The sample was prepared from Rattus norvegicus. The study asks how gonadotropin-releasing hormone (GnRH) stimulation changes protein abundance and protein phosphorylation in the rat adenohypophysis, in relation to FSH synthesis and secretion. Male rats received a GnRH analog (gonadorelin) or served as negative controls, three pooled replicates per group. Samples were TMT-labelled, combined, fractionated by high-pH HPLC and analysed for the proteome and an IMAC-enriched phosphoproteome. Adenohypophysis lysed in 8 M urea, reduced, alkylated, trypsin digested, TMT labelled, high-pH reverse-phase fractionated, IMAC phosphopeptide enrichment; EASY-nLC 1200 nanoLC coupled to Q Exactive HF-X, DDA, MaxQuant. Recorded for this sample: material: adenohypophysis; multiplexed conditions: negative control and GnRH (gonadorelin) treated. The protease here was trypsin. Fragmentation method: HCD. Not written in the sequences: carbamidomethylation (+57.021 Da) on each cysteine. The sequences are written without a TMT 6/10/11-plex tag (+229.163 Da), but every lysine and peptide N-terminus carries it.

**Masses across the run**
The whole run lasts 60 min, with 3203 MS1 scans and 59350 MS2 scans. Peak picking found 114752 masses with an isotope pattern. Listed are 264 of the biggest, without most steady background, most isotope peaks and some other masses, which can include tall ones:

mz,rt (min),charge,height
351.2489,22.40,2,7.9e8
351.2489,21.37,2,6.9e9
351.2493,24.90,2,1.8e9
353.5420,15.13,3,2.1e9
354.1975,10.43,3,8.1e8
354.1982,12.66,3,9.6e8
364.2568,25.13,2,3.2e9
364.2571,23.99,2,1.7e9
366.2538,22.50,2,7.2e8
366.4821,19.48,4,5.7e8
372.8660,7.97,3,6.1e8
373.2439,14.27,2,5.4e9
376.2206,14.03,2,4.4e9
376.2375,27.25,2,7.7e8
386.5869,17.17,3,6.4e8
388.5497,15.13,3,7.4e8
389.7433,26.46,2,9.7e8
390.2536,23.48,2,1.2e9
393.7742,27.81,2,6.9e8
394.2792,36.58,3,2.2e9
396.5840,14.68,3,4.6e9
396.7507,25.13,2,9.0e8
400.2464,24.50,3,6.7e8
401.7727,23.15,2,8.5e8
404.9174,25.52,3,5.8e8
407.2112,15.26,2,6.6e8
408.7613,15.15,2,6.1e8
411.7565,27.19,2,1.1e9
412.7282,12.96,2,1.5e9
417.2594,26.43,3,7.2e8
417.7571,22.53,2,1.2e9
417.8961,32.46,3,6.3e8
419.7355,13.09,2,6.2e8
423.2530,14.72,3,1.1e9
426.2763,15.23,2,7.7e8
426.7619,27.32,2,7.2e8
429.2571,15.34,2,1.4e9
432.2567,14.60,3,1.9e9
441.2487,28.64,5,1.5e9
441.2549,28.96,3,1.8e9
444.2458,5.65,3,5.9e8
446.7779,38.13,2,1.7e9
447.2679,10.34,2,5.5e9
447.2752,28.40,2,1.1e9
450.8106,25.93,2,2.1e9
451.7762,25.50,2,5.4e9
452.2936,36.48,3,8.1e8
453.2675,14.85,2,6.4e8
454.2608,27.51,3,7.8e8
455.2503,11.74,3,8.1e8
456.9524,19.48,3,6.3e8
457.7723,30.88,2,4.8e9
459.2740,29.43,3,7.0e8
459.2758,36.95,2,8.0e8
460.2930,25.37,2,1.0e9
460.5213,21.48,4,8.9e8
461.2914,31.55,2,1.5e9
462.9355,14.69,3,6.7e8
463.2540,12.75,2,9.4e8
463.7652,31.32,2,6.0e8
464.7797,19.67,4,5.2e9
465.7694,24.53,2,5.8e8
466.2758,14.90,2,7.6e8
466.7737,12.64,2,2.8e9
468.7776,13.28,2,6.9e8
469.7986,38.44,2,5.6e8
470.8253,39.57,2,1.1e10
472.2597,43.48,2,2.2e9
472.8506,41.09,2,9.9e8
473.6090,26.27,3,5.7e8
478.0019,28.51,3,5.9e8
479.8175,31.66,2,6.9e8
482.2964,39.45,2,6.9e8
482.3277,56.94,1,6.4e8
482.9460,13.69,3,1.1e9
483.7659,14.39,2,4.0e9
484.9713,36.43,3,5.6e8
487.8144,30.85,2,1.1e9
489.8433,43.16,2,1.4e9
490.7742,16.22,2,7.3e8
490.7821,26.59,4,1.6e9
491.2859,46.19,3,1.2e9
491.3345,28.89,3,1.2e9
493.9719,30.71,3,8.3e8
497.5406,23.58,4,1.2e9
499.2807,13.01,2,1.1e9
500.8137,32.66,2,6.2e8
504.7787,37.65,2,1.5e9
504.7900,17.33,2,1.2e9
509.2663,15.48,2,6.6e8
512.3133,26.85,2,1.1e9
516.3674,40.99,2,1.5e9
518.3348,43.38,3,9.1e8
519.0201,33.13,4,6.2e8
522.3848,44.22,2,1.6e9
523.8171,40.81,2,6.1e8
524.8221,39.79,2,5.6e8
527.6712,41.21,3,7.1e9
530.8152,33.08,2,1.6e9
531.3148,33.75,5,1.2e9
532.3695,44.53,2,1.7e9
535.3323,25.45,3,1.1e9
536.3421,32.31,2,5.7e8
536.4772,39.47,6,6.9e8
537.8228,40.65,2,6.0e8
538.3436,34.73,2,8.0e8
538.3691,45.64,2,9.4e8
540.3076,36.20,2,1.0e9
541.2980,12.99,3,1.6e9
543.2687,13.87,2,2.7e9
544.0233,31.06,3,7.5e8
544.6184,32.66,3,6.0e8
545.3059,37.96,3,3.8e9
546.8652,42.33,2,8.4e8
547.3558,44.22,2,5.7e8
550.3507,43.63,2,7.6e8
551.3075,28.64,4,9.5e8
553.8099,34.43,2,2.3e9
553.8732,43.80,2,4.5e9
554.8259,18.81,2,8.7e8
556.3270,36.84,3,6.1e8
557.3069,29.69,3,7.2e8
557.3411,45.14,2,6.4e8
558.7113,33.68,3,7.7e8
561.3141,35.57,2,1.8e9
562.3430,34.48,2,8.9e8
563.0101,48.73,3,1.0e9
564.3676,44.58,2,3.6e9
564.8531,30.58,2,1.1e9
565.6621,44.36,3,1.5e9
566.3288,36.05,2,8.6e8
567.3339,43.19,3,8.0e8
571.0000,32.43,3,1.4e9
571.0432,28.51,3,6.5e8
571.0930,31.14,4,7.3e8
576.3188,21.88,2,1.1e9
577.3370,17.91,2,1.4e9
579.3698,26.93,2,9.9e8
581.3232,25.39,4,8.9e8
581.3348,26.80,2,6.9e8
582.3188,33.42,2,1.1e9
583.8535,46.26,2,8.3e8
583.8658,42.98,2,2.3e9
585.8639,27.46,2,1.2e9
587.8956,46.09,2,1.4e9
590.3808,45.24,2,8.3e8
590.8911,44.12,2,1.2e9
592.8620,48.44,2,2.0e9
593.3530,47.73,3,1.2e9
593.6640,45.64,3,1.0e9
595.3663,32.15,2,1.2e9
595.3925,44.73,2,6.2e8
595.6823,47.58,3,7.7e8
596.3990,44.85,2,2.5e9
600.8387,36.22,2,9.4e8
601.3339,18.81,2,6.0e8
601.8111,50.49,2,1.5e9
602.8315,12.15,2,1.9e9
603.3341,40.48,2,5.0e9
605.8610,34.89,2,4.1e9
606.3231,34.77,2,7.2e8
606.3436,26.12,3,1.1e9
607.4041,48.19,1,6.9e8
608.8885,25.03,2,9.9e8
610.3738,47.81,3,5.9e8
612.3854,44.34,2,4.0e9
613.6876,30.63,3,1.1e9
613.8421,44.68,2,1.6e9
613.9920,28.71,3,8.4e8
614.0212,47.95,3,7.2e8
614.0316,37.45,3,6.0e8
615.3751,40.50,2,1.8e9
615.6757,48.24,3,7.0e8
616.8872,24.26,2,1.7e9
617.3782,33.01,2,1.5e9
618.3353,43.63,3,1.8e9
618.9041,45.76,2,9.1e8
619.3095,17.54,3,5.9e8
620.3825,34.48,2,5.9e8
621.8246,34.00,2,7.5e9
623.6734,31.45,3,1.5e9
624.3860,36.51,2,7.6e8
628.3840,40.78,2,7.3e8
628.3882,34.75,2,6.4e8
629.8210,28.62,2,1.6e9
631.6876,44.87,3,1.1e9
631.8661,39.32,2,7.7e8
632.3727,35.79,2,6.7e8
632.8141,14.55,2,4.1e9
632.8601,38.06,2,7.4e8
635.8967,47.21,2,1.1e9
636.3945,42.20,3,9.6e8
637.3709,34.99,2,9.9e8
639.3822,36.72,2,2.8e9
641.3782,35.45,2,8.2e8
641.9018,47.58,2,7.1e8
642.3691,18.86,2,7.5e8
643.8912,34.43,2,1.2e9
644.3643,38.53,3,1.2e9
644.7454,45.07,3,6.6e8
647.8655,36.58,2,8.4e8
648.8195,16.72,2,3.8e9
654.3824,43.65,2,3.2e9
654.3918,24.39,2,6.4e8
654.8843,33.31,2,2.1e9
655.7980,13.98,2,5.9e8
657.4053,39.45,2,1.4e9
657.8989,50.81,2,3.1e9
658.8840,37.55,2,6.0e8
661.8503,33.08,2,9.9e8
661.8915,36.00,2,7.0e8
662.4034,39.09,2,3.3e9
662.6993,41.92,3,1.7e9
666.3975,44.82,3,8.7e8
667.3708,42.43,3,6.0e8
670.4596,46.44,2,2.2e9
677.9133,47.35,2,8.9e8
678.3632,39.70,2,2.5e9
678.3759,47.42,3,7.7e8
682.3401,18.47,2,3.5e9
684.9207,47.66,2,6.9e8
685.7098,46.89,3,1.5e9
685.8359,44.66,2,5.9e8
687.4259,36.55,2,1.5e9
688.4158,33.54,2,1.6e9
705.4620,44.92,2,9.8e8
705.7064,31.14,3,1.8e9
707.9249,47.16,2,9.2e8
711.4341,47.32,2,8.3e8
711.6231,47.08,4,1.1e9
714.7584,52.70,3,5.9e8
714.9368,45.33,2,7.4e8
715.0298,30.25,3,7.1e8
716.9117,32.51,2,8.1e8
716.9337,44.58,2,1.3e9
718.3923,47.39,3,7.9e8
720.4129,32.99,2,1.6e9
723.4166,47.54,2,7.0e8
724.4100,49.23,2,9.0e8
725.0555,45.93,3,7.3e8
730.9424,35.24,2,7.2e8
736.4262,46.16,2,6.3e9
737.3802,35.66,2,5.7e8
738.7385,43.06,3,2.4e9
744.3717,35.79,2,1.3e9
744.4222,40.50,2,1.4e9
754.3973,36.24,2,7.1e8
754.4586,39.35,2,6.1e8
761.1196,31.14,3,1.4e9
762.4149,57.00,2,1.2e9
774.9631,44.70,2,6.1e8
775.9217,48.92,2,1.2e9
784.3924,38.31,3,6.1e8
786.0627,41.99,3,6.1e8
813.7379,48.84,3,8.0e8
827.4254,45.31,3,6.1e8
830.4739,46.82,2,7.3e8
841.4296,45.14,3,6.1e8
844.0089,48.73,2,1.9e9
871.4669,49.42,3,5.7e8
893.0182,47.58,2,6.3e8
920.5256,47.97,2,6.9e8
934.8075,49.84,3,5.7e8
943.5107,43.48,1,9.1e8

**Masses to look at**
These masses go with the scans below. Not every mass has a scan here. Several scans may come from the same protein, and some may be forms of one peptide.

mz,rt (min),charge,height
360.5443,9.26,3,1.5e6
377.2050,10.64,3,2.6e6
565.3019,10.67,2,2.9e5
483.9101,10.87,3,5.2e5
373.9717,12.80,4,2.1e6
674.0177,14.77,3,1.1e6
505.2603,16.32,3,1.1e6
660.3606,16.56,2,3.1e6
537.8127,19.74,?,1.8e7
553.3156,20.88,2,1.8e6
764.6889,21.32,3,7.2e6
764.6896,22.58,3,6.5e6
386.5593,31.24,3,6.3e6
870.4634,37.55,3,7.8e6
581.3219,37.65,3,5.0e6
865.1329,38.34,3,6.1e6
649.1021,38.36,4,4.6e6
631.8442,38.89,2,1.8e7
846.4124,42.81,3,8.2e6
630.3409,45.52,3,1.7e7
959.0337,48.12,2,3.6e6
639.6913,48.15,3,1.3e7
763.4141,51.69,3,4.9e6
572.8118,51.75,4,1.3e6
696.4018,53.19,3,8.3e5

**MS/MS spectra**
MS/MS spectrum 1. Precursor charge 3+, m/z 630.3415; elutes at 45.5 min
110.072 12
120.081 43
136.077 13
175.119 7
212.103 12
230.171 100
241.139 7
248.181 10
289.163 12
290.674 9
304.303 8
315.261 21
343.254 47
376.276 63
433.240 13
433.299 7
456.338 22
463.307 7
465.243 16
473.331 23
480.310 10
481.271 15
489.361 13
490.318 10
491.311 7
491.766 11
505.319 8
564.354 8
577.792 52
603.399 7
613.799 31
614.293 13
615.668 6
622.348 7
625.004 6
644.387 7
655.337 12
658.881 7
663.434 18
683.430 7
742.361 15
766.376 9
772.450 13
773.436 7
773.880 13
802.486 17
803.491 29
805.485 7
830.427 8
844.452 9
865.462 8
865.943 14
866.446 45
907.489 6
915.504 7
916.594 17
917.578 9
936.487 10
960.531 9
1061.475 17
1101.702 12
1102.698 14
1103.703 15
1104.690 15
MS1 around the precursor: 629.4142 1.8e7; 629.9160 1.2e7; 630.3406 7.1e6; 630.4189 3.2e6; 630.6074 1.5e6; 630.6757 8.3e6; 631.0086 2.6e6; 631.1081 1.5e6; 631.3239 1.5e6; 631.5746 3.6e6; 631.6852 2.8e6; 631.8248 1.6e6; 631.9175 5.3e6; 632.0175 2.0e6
Ion assignments: immonium F = 120.081 | intact tag = 230.171 | a1 = 315.261 | b1 = 343.254 | y1 = 376.276 | y2 = 463.307 | y6^2 = 465.243 | y3 = 564.354 | y12^2 = 773.880 | b7 = 960.531
Interpretation: IGIFGQDEDVTSK with a sodium ion in place of a proton (+21.982 Da) (unlocalised) (0.85); another sequence or form (0.15)
Source protein: Sarcoplasmic/endoplasmic reticulum calcium ATPase 2 (Atp2a2, P11507)

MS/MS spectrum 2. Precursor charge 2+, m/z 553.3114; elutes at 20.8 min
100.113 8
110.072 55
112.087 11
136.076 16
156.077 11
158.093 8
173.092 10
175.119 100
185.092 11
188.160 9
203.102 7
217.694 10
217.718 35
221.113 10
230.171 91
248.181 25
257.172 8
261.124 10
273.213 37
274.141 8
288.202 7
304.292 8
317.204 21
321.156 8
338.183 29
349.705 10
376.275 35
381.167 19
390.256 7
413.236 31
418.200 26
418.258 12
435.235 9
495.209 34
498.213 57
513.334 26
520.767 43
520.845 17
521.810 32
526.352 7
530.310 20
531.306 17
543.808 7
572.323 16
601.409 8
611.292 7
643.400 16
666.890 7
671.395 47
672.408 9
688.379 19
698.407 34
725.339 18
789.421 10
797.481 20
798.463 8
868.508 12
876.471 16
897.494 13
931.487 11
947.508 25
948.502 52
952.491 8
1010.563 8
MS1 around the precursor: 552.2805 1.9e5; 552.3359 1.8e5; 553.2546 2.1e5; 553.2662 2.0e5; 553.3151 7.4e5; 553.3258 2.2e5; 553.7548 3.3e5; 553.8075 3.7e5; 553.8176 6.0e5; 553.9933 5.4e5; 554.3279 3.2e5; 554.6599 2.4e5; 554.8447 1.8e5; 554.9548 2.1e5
Ion assignments: immonium R-NH3 = 112.087 | immonium Y = 136.076 | y1-NH3 = 158.093 | y1 = 175.119 | intact tag = 230.171 | b1 = 317.204 | y2-NH3 = 321.156 | y2 = 338.183 | a2 = 390.256 | b2 = 418.258 | y3 = 435.235 | b4 = 572.323 | a5 = 643.400 | b5 = 671.395 | y6 = 688.379 | y7 = 789.421
Interpretation: STPGVPYR (0.90)
Source protein: NIPA-like domain containing 3 (Nipal3, A0A8I5YC77)

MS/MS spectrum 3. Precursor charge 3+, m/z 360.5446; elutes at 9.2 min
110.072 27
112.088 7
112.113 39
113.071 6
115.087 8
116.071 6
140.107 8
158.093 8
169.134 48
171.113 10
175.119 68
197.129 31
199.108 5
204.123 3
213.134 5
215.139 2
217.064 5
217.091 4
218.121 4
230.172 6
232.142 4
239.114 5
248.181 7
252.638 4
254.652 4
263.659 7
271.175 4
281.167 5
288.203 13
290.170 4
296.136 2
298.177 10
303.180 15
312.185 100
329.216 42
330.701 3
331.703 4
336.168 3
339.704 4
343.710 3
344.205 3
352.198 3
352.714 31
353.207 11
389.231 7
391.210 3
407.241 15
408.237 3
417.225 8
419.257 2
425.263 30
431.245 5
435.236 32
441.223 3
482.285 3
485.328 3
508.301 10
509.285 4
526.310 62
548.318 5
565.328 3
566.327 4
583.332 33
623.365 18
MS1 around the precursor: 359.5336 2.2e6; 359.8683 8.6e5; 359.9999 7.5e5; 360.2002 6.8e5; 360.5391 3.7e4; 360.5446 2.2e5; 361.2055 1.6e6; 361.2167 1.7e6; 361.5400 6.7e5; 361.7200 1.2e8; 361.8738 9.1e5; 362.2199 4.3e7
Ion assignments: immonium R-NH3 = 112.088 | y1-NH3 = 158.093 | y1 = 175.119 | intact tag = 230.172 | y2 = 232.142 | y3 = 303.180 | b4-H2O = 508.301 | b4 = 526.310 | b5 = 623.365
Interpretation: GAAPPPGAGR (0.90)
Source protein: Tetratricopeptide repeat domain 14 (Predicted), isoform CRA_c (Ttc14, A6IHS1)

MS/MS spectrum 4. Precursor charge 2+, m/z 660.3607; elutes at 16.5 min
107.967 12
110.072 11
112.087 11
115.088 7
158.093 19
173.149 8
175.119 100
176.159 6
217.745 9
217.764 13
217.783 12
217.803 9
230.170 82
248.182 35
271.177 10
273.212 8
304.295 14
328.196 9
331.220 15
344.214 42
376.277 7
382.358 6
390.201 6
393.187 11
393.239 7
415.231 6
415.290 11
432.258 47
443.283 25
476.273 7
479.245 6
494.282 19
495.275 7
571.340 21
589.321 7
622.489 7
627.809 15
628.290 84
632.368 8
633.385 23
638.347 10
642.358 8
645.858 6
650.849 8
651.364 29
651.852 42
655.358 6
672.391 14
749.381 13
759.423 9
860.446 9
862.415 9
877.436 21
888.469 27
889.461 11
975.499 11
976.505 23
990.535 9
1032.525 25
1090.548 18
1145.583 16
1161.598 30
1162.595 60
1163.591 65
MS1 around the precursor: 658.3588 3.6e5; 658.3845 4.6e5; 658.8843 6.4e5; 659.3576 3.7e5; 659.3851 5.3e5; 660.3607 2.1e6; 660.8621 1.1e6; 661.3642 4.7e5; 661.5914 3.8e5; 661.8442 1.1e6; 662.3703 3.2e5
Ion assignments: -
Interpretation: unknown

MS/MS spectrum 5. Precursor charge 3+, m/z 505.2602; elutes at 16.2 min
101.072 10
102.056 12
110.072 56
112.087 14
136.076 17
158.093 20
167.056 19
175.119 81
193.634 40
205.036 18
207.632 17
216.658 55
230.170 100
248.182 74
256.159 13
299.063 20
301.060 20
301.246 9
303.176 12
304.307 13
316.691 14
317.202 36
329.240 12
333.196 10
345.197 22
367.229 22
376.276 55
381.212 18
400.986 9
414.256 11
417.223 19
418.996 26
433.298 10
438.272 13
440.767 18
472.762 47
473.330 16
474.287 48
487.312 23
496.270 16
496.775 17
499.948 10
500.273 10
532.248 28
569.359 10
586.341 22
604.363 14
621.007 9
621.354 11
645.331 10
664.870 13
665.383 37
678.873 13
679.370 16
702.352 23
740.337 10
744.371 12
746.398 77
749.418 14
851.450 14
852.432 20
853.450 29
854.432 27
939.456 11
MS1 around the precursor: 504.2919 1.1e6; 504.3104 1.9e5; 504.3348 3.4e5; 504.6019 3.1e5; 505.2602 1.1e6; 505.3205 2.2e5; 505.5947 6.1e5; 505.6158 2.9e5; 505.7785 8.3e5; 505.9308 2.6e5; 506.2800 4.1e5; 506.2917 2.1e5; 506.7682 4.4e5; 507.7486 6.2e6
Ion assignments: immonium Q = 101.072 | immonium R-NH3 = 112.087 | y1-NH3 = 158.093 | y1 = 175.119 | intact tag = 230.170 | b1 = 317.202 | b2 = 414.256 | y3 = 417.223 | y4 = 532.248 | y5 = 645.331 | b5 = 665.383 | y6 = 702.352
Interpretation: SPPPGM[Oxidation]GLN[Deamidated]QNR (0.80); SPPPGM[Oxidation]GLNQN[Deamidated]R (0.15)
Source protein: Splicing factor proline and glutamine rich (Sfpq, A0ABZ3NND6)

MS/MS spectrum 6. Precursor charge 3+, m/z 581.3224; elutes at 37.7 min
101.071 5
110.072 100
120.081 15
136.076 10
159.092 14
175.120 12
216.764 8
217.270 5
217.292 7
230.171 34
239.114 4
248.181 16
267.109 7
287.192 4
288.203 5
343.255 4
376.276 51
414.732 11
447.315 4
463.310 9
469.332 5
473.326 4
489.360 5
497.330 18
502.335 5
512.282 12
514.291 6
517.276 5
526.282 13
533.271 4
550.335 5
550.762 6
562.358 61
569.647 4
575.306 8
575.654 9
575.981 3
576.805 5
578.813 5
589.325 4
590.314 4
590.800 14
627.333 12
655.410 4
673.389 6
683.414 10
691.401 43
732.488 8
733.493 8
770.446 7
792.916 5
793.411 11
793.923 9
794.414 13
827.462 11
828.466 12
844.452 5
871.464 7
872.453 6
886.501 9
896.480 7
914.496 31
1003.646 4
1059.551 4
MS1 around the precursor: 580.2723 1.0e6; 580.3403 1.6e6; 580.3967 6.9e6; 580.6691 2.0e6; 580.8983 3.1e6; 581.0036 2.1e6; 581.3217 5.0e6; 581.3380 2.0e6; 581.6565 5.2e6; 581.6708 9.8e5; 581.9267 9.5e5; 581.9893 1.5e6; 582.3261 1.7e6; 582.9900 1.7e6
Ion assignments: immonium H = 110.072 | immonium W = 159.092 | intact tag = 230.171 | HE-CO internal = 239.114 | HE internal = 267.109 | b1 = 287.192 | y1 = 376.276 | y4^2 = 414.732 | a3 = 469.332 | b3 = 497.330 | b8-H2O^2 = 517.276 | b8^2 = 526.282 | y2 = 562.358 | precursor-H2O^3 = 575.306 | precursor-NH3^3 = 575.654 | b9^2 = 590.800 | y3-H2O = 673.389 | b4 = 683.414 | y3 = 691.401 | b5 = 770.446 | b6 = 827.462 | y4 = 828.466 | a7 = 886.501 | b7-H2O = 896.480 | b7 = 914.496 | y7 = 1059.551
Interpretation: GPLWSGSHEWK (0.99)
Source protein: Rnaset2 protein (Rnaset2, B5DF79)

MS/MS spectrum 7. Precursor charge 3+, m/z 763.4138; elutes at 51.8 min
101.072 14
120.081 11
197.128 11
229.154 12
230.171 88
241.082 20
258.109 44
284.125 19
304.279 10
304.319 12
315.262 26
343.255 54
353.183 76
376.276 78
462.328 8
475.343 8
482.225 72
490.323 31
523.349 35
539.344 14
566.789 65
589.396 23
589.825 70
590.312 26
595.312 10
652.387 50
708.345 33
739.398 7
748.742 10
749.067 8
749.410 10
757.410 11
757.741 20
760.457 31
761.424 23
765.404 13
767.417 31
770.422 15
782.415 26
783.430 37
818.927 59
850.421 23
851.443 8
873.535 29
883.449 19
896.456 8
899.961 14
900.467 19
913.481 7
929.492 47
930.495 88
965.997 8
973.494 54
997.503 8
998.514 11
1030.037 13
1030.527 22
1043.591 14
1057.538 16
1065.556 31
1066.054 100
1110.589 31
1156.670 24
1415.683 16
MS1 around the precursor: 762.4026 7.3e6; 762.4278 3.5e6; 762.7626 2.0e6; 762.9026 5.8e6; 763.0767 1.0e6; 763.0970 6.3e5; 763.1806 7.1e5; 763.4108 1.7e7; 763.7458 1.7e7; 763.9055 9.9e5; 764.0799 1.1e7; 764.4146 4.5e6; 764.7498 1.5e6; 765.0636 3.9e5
Ion assignments: immonium F = 120.081 | intact tag = 230.171 | a1 = 315.262 | b1 = 343.255 | y1 = 376.276 | a2 = 462.328 | b2 = 490.323 | y2 = 523.349 | b3 = 589.396 | y3 = 652.387 | y10^2 = 708.345 | y4-H2O = 749.410 | precursor-H2O^3 = 757.410 | precursor-NH3^3 = 757.741 | b5 = 760.457 | y4 = 767.417 | y13^2 = 850.421 | b6 = 873.535 | y5 = 896.456 | y14^2 = 899.961 | y14^2 isotope = 900.467 | y15^2 = 973.494 | y6 = 997.503 | y6 isotope = 998.514 | y7 = 1110.589 | y10 = 1415.683
Interpretation: LFVGNLPADITEDEFK with a sodium ion in place of a proton (+21.982 Da); the site is not settled (0.90)
Source protein: Splicing factor proline and glutamine rich (Sfpq, A0ABZ3NND6)

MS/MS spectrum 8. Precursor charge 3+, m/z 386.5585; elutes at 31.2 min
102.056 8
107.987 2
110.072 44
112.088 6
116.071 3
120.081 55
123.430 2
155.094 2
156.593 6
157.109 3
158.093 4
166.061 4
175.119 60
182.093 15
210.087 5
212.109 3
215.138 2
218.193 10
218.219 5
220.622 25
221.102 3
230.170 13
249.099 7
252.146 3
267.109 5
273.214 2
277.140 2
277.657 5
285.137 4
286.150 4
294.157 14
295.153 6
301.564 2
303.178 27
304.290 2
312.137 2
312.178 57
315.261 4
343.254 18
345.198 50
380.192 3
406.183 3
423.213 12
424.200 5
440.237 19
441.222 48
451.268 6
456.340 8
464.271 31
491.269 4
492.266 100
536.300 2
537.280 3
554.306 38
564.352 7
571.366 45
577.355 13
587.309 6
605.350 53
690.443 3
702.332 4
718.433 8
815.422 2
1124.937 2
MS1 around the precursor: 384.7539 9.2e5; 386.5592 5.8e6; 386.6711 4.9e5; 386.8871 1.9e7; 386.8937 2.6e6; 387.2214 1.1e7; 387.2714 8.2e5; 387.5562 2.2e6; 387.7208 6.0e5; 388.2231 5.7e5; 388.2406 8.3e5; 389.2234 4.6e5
Ion assignments: immonium H = 110.072 | immonium R-NH3 = 112.088 | immonium F = 120.081 | y1-H2O = 157.109 | y1-NH3 = 158.093 | y1 = 175.119 | y3-NH3^2 = 212.109 | y3^2 = 220.622 | intact tag = 230.170 | y2-NH3 = 286.150 | y4^2 = 294.157 | y2 = 303.178 | a1 = 315.261 | b1 = 343.254 | y3-NH3 = 423.213 | y3 = 440.237 | b2 = 456.340 | b3 = 571.366 | y4 = 587.309 | a4 = 690.443 | y5 = 702.332 | b4 = 718.433 | y6 = 815.422
Interpretation: ILDFHQR (0.99)
Source protein: FERM, ARHGEF and pleckstrin domain-containing protein 2 (Farp2, D3ZFK8)

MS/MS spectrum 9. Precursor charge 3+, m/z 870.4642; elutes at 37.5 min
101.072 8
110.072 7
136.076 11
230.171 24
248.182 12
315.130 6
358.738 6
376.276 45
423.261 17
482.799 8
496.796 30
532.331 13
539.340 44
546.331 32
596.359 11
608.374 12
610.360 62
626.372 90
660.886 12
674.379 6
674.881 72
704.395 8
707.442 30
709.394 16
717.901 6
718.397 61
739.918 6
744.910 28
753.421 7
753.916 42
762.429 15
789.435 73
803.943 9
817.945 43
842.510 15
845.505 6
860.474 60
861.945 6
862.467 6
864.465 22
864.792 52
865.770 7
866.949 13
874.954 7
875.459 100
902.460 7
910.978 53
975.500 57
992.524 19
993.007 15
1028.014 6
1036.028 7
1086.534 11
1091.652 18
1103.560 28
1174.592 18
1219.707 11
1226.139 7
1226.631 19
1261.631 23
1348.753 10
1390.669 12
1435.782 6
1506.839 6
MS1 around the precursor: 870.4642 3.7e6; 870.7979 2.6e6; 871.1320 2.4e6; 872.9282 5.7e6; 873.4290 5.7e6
Ion assignments: immonium Q = 101.072 | immonium Y = 136.076 | intact tag = 230.171 | AQD internal = 315.130 | b2^2 = 358.738 | y1 = 376.276 | b3^2 = 423.261 | b4^2 = 496.796 | y2 = 539.340 | b5^2 = 546.331 | b6^2 = 610.360 | y3 = 626.372 | b7^2 = 674.881 | b8-H2O^2 = 709.394 | b8^2 = 718.397 | b9-H2O^2 = 744.910 | b9^2 = 753.916 | y4 = 789.435 | b10^2 = 817.945 | y5 = 860.474 | precursor-H2O^3 = 864.465 | precursor-NH3^3 = 864.792 | b11-NH3^2 = 866.949 | b11^2 = 875.459 | b12-NH3^2 = 902.460 | b12^2 = 910.978 | y6 = 975.500 | b14^2 = 1036.028 | y7-NH3 = 1086.534 | b5 = 1091.652 | y7 = 1103.560 | y8 = 1174.592 | b6 = 1219.707 | y9 = 1261.631 | b7 = 1348.753 | y10 = 1390.669 | b8 = 1435.782
Interpretation: KEEFVQESAQDAYSYK (0.99)
Source protein: Vesicular glutamate transporter 2 (Slc17a6, Q9JI12)

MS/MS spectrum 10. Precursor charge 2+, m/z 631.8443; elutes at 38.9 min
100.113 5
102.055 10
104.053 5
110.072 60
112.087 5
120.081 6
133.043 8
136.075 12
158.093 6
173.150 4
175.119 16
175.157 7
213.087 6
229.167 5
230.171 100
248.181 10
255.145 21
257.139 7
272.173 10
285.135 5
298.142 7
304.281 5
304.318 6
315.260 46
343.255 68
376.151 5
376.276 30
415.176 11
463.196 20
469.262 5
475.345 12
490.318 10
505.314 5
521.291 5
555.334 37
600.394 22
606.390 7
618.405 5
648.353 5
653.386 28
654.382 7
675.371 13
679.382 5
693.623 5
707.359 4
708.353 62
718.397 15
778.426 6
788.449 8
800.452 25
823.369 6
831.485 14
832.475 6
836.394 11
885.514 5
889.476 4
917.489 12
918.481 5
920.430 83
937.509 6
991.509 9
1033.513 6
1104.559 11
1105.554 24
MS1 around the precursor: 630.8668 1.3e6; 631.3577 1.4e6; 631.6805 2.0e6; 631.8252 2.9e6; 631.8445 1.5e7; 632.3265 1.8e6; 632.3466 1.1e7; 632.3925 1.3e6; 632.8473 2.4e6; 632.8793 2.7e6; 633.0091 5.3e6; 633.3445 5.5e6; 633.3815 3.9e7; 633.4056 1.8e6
Ion assignments: immonium R-NH3 = 112.087 | immonium C(cam) = 133.043 | immonium Y = 136.075 | y1-NH3 = 158.093 | y1 = 175.119 | PD internal = 213.087 | intact tag = 230.171 | y2-NH3 = 255.145 | y2 = 272.173 | a1 = 315.260 | b1 = 343.255 | PDY internal = 376.151 | y3-NH3 = 415.176 | b3 = 555.334 | y5 = 708.353 | b4 = 718.397 | y6 = 823.369 | b5 = 831.485 | y7 = 920.430 | b6 = 991.509
Interpretation: LPDYICPR (0.99)
Source protein: RING-type E3 ubiquitin transferase (Rnf126, A0ABZ3NNE8)

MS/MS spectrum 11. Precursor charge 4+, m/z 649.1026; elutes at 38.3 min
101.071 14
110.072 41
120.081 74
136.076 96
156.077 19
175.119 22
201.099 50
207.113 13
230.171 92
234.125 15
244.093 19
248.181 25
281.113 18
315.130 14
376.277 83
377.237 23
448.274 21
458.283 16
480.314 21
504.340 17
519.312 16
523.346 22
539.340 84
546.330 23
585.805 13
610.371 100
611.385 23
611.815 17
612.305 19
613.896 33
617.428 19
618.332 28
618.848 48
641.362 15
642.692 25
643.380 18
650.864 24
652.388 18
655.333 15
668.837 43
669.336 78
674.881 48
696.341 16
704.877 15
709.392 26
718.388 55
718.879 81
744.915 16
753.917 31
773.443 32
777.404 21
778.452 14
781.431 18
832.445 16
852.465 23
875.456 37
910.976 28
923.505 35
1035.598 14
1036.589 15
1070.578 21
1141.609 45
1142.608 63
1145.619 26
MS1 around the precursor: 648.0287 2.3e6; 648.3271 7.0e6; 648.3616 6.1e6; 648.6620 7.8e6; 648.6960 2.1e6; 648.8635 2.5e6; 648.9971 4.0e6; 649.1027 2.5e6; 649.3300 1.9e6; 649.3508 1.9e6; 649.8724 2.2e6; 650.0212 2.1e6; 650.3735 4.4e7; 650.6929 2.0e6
Ion assignments: immonium Q = 101.071 | immonium F = 120.081 | immonium Y = 136.076 | intact tag = 230.171 | AQD internal = 315.130 | y1 = 376.277 | y2 = 539.340 | b5^2 = 546.330 | y3 = 610.371 | b7^2 = 674.881 | b8-H2O^2 = 709.392 | b9-H2O^2 = 744.915 | b9^2 = 753.917 | y4 = 773.443 | b11^2 = 875.456 | b12^2 = 910.976
Interpretation: KEEFVQESAQDAYAYK (0.99)
Source protein: a variant or close relative of Vesicular glutamate transporter 2 (Slc17a6, Q9JI12)

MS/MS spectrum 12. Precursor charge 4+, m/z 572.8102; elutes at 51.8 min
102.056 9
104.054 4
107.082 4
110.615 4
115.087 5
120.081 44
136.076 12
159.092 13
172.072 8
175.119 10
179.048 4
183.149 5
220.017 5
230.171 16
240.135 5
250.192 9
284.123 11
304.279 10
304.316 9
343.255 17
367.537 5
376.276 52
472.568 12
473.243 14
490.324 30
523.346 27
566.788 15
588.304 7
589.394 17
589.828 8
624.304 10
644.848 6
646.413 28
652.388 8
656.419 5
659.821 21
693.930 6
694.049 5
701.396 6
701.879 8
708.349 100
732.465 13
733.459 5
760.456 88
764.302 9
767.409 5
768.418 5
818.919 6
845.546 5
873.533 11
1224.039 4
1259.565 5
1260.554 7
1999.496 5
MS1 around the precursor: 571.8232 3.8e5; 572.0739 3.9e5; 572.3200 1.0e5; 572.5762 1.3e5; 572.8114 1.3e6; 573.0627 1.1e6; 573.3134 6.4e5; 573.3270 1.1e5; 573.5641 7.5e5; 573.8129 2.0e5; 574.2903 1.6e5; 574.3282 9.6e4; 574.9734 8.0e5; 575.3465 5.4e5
Same neutral mass as scan 7, in a different charge state and at about the same time. A modification may sit on another residue here, which would move the fragments between the two sites. The peaks in common include that scan's b3, b5, b6, y1, y2, y3, y4 and y10^2.
Ion assignments: immonium E = 102.056 | immonium F = 120.081 | GN internal = 172.072 | intact tag = 230.171 | PAD internal = 284.123 | b1 = 343.255 | y1 = 376.276 | b2 = 490.324 | y2 = 523.346 | y7^2 = 566.788 | b3 = 589.394 | y8^2 = 624.304 | b4 = 646.413 | y3 = 652.388 | y9^2 = 659.821 | y10^2 = 708.349 | a5 = 732.465 | b5 = 760.456 | y4 = 767.409 | y4 isotope = 768.418 | a6 = 845.546 | b6 = 873.533
Interpretation: LFVGNLPADITEDEFK, carrying a sodium ion in place of a proton (+21.982 Da) at an undetermined site (0.90)
Source protein: Splicing factor proline and glutamine rich (Sfpq, A0ABZ3NND6)

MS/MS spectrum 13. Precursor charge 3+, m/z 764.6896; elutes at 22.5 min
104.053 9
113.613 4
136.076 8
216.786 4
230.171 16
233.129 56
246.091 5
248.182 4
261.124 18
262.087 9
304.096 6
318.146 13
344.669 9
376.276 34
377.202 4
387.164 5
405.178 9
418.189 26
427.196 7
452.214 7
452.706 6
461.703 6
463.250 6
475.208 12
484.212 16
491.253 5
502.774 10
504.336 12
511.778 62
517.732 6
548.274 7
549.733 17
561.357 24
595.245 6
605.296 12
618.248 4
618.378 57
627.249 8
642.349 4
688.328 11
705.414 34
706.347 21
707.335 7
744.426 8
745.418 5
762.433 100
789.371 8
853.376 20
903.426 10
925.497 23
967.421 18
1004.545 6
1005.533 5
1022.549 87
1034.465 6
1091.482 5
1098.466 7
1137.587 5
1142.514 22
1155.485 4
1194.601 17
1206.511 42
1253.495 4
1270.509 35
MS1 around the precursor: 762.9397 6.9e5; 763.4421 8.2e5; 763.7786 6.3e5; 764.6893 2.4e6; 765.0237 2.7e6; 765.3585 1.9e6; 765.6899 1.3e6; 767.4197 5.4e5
Ion assignments: immonium M = 104.053 | immonium Y = 136.076 | intact tag = 230.171 | PY-CO internal = 233.129 | NM internal = 246.091 | PY internal = 261.124 | M[Oxidation]N internal = 262.087 | MGD internal = 304.096 | PYG internal = 318.146 | y1 = 376.276 | b1 = 377.202 | PYGS internal = 405.178 | y7^2 = 463.250 | b3 = 491.253 | y8-H2O^2 = 502.774 | y2 = 504.336 | y8^2 = 511.778 | b4 = 548.274 | y3 = 561.357 | b5 = 605.296 | y4 = 618.378 | b6-H2O = 688.328 | y5 = 705.414 | b6 = 706.347 | y6-H2O = 744.426 | y6 = 762.433 | b7 = 853.376 | b8-CH4SO = 903.426 | y7 = 925.497 | b8 = 967.421 | y8-H2O = 1004.545 | y8-NH3 = 1005.533 | y8 = 1022.549 | b9-CH4SO = 1034.465 | b10-CH4SO = 1091.482 | b9 = 1098.466 | y9 = 1137.587 | b10 = 1155.485 | y10 = 1194.601 | b11-CH4SO = 1206.511 | b11-NH3 = 1253.495 | b11 = 1270.509
Interpretation: M[Oxidation]GGGGTM[Oxidation]NMGDPYGSGGQK (0.99)
Source protein: Splicing factor proline and glutamine rich (Sfpq, A0ABZ3NND6)

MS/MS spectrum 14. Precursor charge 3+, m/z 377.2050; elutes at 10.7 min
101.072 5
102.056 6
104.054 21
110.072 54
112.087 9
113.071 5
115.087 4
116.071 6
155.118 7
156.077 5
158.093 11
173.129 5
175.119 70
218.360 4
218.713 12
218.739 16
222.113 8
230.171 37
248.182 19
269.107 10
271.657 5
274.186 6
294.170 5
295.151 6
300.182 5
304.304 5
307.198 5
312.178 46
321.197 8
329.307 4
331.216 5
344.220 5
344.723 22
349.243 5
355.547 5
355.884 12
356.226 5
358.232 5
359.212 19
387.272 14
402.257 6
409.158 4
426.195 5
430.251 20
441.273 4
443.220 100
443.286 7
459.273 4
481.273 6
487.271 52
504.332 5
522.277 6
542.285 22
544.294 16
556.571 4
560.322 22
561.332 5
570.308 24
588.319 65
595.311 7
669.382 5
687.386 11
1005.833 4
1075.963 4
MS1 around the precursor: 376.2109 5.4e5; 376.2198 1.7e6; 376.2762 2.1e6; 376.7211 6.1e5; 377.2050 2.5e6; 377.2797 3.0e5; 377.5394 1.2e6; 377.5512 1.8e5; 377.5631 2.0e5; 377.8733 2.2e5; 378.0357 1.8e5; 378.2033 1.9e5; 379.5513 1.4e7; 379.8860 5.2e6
Ion assignments: immonium E = 102.056 | immonium M = 104.054 | immonium H = 110.072 | immonium R-NH3 = 112.087 | y1-NH3 = 158.093 | y1 = 175.119 | y3^2 = 222.113 | intact tag = 230.171 | MH internal = 269.107 | y2-H2O = 294.170 | y2-NH3 = 295.151 | y2 = 312.178 | a1 = 331.216 | b1 = 359.212 | a2 = 402.257 | y3-NH3 = 426.195 | b2 = 430.251 | y3 = 443.220 | a3 = 459.273 | b3 = 487.271 | y4 = 542.285 | a4 = 560.322 | b4-H2O = 570.308 | b4 = 588.319 | b5-H2O = 669.382 | b5 = 687.386
Interpretation: EAGTVMHR (0.99)
Source protein: BBSome complex member BBS1 (Bbs1, A6HZ05)

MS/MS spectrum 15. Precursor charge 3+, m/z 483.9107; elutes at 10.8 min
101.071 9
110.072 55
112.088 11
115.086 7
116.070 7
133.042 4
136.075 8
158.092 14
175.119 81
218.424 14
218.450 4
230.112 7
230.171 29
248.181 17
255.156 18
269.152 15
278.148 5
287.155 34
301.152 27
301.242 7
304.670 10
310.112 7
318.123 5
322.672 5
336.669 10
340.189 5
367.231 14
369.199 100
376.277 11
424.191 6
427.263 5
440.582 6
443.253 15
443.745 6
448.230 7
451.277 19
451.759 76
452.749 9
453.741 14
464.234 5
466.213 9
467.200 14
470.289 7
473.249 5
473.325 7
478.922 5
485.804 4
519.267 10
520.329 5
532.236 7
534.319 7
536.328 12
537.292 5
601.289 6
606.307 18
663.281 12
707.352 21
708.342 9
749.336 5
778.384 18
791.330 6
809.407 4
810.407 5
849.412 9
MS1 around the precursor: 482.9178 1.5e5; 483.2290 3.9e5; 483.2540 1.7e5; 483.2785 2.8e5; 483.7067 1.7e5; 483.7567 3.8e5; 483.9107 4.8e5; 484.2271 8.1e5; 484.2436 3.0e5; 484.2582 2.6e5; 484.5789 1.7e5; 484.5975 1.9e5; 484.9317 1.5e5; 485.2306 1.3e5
Ion assignments: immonium H = 110.072 | immonium R-NH3 = 112.088 | immonium C(cam) = 133.042 | y1-NH3 = 158.092 | y1 = 175.119 | intact tag = 230.171 | b3^2 = 301.152 | y2-NH3 = 318.123 | b4^2 = 336.669 | y3 = 448.230 | b2 = 464.234 | y4 = 519.267 | b3 = 601.289 | y5 = 606.307 | y6 = 707.352 | y7 = 778.384 | y8 = 849.412
Interpretation: M[Oxidation]SHAATSALCR (0.99)
Source protein: Disco-interacting protein 2 homolog A (Dip2a, F1LZ43)

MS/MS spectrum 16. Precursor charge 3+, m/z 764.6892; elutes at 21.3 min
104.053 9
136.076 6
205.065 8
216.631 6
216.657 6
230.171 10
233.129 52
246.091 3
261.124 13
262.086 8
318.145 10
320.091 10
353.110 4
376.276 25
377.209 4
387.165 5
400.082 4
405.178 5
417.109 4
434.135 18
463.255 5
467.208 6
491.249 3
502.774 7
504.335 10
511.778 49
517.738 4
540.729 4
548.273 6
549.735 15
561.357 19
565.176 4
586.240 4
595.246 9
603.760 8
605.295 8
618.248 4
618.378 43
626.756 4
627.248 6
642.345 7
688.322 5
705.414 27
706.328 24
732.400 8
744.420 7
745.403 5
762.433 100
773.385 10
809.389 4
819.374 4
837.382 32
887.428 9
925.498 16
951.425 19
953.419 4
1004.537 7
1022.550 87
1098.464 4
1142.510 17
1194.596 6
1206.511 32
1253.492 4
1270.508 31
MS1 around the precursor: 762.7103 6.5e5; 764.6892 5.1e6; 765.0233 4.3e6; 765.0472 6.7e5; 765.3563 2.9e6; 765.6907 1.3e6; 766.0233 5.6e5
The same precursor as scan 13. A modification may sit on another residue here, which would move the fragments between the two sites. Shared peaks include scan 13's y4, y5, y6, y7, y7^2, y8, y8^2 and y10.
Ion assignments: immonium M = 104.053 | immonium Y = 136.076 | M[Oxidation]G internal = 205.065 | intact tag = 230.171 | PY-CO internal = 233.129 | MN internal = 246.091 | PY internal = 261.124 | NM[Oxidation] internal = 262.086 | PYG internal = 318.145 | M[Oxidation]GD internal = 320.091 | y1 = 376.276 | b1 = 377.209 | PYGS internal = 405.178 | NM[Oxidation]GD internal = 434.135 | y7^2 = 463.255 | b3 = 491.249 | y8-H2O^2 = 502.774 | y2 = 504.335 | y8^2 = 511.778 | b4 = 548.273 | y3 = 561.357 | b5 = 605.295 | y4 = 618.378 | b6-CH4SO = 642.345 | b6-H2O = 688.322 | y5 = 705.414 | y6-H2O = 744.420 | y6-NH3 = 745.403 | y6 = 762.433 | b7-CH4SO = 773.385 | a7 = 809.389 | b7-H2O = 819.374 | b7 = 837.382 | b8-CH4SO = 887.428 | y7 = 925.498 | b8 = 951.425 | y8-H2O = 1004.537 | y8 = 1022.550 | b9 = 1098.464 | y10 = 1194.596 | b11-CH4SO = 1206.511 | b11-NH3 = 1253.492 | b11 = 1270.508
Interpretation: M[Oxidation]GGGGTMNM[Oxidation]GDPYGSGGQK (0.99)
Source protein: Splicing factor proline and glutamine rich (Sfpq, A0ABZ3NND6)

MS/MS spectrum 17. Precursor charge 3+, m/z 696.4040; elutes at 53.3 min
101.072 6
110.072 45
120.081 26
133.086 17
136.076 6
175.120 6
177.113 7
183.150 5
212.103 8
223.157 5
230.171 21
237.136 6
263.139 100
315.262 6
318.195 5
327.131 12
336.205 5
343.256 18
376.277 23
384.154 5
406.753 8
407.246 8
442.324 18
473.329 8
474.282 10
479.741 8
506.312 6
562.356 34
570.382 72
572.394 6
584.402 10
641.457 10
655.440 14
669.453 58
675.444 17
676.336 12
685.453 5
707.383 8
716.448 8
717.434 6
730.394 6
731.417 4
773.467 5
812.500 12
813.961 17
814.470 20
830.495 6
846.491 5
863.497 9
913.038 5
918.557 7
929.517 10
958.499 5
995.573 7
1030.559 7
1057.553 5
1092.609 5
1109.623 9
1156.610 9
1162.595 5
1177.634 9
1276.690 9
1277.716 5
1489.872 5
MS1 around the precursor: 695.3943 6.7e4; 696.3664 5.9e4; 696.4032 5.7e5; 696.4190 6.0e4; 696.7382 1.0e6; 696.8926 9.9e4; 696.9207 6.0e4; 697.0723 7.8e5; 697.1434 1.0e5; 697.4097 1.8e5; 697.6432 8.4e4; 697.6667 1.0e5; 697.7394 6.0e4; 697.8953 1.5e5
Ion assignments: immonium Q = 101.072 | immonium H = 110.072 | immonium F = 120.081 | PN internal = 212.103 | intact tag = 230.171 | HV internal = 237.136 | y2 = 263.139 | a1 = 315.262 | PND internal = 327.131 | HVV internal = 336.205 | b1 = 343.256 | PNDG internal = 384.154 | b2 = 442.324 | b3 = 570.382 | a4 = 641.457 | b4 = 669.453 | b14^2 = 813.961 | b14^2 isotope = 814.470 | b15^2 = 863.497 | b16^2 = 913.038 | b7 = 995.573 | y11 = 1092.609 | b9 = 1109.623 | b13 = 1489.872
Interpretation: LVQVPNDGGPLGIHVVPF (0.99)
Source protein: Partitioning defective 3 homolog (Pard3, Q9Z340)

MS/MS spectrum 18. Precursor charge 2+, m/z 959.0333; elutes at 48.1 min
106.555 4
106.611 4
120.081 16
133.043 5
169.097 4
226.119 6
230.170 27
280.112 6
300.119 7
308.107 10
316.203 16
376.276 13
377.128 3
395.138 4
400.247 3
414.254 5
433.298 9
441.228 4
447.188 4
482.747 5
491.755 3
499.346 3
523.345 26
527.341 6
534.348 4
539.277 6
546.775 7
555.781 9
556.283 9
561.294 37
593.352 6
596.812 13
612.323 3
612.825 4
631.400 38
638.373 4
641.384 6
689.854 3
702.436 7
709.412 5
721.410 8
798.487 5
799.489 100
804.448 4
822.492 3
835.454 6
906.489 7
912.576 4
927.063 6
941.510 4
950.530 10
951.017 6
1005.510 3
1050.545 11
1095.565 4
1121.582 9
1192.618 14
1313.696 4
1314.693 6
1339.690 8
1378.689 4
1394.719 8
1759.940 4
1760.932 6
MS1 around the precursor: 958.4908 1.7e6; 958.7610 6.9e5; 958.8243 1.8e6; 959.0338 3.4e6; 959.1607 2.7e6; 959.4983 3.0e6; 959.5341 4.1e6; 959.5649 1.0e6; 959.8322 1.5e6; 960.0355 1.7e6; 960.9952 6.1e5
Ion assignments: immonium F = 120.081 | intact tag = 230.170 | y1 = 376.276 | b2 = 414.254 | a3 = 499.346 | y2 = 523.345 | b3 = 527.341 | y3 = 638.373 | b4 = 641.384 | y4 = 709.412 | b5 = 804.448 | y5 = 822.492 | b7 = 1095.565 | b10 = 1394.719
Interpretation: PSINYYQLADFK (0.99)
Source protein: Rnaset2 protein (Rnaset2, B5DF79)

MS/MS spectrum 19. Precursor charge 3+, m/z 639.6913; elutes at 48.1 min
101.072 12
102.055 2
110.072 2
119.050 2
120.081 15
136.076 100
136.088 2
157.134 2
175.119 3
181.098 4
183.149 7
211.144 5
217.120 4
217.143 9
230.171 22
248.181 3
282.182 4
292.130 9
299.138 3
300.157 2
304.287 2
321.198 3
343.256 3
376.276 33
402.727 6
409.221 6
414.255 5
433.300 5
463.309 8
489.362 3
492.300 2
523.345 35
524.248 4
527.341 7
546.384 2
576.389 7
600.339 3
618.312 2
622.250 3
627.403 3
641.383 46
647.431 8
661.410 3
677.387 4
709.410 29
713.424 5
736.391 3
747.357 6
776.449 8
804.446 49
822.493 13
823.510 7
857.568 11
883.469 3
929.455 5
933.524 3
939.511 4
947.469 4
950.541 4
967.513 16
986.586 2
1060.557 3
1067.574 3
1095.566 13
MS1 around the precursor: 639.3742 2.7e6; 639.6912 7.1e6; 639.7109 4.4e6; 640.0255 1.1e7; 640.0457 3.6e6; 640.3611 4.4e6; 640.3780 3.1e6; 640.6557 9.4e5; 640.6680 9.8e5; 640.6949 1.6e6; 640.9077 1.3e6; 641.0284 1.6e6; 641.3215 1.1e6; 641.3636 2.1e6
The same neutral mass as scan 18, at another charge and at about the same time. The peaks in common include scan 18's b3, b4, b5, b7, y1, y2, y4 and y5.
Ion assignments: immonium Q = 101.072 | immonium F = 120.081 | immonium Y = 136.076 | intact tag = 230.171 | YQ internal = 292.130 | LAD internal = 300.157 | y1 = 376.276 | b2 = 414.255 | y2 = 523.345 | b3 = 527.341 | b4 = 641.383 | y4 = 709.410 | a5 = 776.449 | b5 = 804.446 | y5 = 822.493 | y6-NH3 = 933.524 | a6 = 939.511 | b6 = 967.513 | a7 = 1067.574 | b7 = 1095.566
Interpretation: PSINYYQLADFK (0.99)
Source protein: Rnaset2 protein (Rnaset2, B5DF79)

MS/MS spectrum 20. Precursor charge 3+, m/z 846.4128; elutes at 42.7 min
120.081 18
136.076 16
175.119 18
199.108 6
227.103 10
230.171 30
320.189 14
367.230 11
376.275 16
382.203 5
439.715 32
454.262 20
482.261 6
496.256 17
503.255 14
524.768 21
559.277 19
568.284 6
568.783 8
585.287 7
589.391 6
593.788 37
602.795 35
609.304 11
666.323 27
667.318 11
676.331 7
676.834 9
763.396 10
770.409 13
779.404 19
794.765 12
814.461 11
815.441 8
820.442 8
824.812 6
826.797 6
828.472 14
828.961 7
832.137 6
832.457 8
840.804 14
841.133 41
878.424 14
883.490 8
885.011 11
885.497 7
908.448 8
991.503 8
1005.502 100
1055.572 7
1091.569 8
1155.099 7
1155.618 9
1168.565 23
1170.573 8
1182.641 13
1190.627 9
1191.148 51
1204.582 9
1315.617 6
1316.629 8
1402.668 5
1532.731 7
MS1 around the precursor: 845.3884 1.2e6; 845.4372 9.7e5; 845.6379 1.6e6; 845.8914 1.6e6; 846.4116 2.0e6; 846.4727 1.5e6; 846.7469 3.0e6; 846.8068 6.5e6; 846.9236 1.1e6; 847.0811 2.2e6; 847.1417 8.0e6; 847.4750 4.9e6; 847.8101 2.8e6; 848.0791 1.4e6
Ion assignments: immonium F = 120.081 | immonium Y = 136.076 | y1 = 175.119 | PE-CO internal = 199.108 | PE internal = 227.103 | intact tag = 230.171 | b1 = 367.230 | b5^2 = 382.203 | b6^2 = 439.715 | b2 = 454.262 | b7^2 = 496.256 | y9^2 = 503.255 | b8^2 = 524.768 | b9-H2O^2 = 559.277 | b9^2 = 568.284 | b9^2 isotope = 568.783 | b10-H2O^2 = 602.795 | y5 = 609.304 | y6 = 666.323 | b11-H2O^2 = 676.331 | b11-H2O^2 isotope = 676.834 | b5 = 763.396 | y7 = 779.404 | b6 = 878.424 | y8 = 908.448 | b7 = 991.503 | y9 = 1005.502 | y10 = 1168.565 | b10-H2O = 1204.582 | y12 = 1402.668 | b12 = 1532.731
Interpretation: HSPPDDLGSSFYPELGPYSSR (0.99)
Source protein: Mannosidase, endo-alpha-like (Maneal, F1M1G2)

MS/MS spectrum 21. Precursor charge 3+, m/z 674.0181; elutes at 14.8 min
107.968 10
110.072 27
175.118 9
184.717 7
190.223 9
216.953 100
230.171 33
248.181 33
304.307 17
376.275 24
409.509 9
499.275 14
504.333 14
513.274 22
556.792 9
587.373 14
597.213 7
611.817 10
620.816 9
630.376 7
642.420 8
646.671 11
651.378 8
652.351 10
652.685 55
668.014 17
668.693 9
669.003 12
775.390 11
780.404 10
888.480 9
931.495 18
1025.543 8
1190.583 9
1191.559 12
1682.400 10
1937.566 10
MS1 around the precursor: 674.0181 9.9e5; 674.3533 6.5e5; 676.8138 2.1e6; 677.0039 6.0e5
Ion assignments: immonium H = 110.072 | intact tag = 230.171 | y1 = 376.275 | y2 = 504.333 | b6^2 = 513.274 | b7^2 = 556.792 | y3-CH4SO = 587.373 | b8-H2O^2 = 611.817 | b8^2 = 620.816 | y3 = 651.378 | precursor-CH4SO^3 = 652.685 | precursor-H2O^3 = 668.014 | b4 = 775.390 | y4 = 780.404 | b5 = 888.480 | b6 = 1025.543
Interpretation: RMEELHSQEM[Oxidation]QK (0.99)
Source protein: Splicing factor proline and glutamine rich (Sfpq, A0ABZ3NND6)

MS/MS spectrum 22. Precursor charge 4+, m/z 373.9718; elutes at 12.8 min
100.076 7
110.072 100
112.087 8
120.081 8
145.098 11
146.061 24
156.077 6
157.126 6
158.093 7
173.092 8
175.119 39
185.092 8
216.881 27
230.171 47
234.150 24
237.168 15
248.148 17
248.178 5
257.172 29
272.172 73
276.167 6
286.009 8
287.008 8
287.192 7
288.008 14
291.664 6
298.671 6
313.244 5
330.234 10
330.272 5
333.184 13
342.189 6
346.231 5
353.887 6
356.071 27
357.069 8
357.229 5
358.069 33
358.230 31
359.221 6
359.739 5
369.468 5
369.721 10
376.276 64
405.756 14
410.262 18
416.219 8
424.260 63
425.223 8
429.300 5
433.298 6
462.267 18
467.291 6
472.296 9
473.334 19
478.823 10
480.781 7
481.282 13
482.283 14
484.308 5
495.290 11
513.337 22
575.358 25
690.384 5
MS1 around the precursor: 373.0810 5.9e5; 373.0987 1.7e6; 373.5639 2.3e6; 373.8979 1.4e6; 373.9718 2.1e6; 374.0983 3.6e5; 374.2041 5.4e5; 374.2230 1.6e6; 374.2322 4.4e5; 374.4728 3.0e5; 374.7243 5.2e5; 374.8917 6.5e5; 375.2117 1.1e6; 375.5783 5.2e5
Ion assignments: immonium H = 110.072 | intact tag = 230.171 | b3^2 = 248.148 | y2^2 = 257.172 | b1 = 287.192 | b4^2 = 298.671 | a2 = 330.234 | b5-H2O^2 = 333.184 | b5^2 = 342.189 | y4^2 = 357.229 | b2 = 358.230 | precursor-H2O^4 = 369.468 | y1 = 376.276 | y5^2 = 405.756 | b7-H2O^2 = 425.223 | a3 = 467.291 | b3 = 495.290 | y2 = 513.337
Interpretation: GAHTSPSLHK (0.99)
Source protein: NOC2-like nucleolar associated transcriptional repressor (Noc2l, E9PTF3)

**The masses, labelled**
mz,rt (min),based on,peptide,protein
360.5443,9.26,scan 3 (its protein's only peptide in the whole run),GAAPPPGAGR,Ttc14 (rests on one peptide)
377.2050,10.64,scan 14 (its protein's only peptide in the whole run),EAGTVMHR,Bbs1 (rests on one peptide)
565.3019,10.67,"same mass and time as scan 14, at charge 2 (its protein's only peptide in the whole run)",EAGTVMHR,Bbs1 (rests on one peptide)
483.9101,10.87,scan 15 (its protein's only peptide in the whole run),M[Oxidation]SHAATSALCR,Dip2a (rests on one peptide)
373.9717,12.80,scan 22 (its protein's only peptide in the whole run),GAHTSPSLHK,Noc2l (rests on one peptide)
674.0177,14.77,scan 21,RMEELHSQEM[Oxidation]QK,Sfpq
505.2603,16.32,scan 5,SPPPGM[Oxidation]GLN[Deamidated]QNR (site uncertain),Sfpq
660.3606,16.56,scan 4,unknown,-
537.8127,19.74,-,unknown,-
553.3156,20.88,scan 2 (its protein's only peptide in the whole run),STPGVPYR,Nipal3 (rests on one peptide)
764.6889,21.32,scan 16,M[Oxidation]GGGGTMNM[Oxidation]GDPYGSGGQK,Sfpq
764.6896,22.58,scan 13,M[Oxidation]GGGGTM[Oxidation]NMGDPYGSGGQK,Sfpq
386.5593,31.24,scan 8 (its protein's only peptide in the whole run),ILDFHQR,Farp2 (rests on one peptide)
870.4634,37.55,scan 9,KEEFVQESAQDAYSYK,Slc17a6
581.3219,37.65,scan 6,GPLWSGSHEWK,Rnaset2
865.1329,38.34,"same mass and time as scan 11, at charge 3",KEEFVQESAQDAYAYK,a variant or close relative of Slc17a6
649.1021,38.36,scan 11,KEEFVQESAQDAYAYK,a variant or close relative of Slc17a6
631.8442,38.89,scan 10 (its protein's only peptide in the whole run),LPDYICPR,Rnf126 (rests on one peptide)
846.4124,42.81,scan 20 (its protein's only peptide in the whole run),HSPPDDLGSSFYPELGPYSSR,Maneal (rests on one peptide)
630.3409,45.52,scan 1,IGIFGQDEDVTSK with a sodium ion in place of a proton (+21.982 Da) (unlocalised),Atp2a2
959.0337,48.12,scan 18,PSINYYQLADFK,Rnaset2
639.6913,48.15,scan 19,PSINYYQLADFK,Rnaset2
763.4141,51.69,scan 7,"LFVGNLPADITEDEFK plus a sodium ion in place of a proton (+21.982 Da), site not determined",Sfpq
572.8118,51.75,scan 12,"LFVGNLPADITEDEFK plus a sodium ion in place of a proton (+21.982 Da), site not determined",Sfpq
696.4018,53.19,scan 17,LVQVPNDGGPLGIHVVPF,Pard3

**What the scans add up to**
- Scans 5, 7, 12, 13, 16 and 21: 4 peptides of Splicing factor proline and glutamine rich (Sfpq, A0ABZ3NND6). These scans cover residues 54-65, 312-327, 561-572 and 625-643 of its 720 residues.
- Scans 6, 18 and 19: 2 peptides of Rnaset2 protein (Rnaset2, B5DF79). These scans cover residues 28-38 and 160-171 of its 329 residues.
- Scans 9 and 11: 2 peptides of Vesicular glutamate transporter 2 (Slc17a6, Q9JI12) or of its close relatives.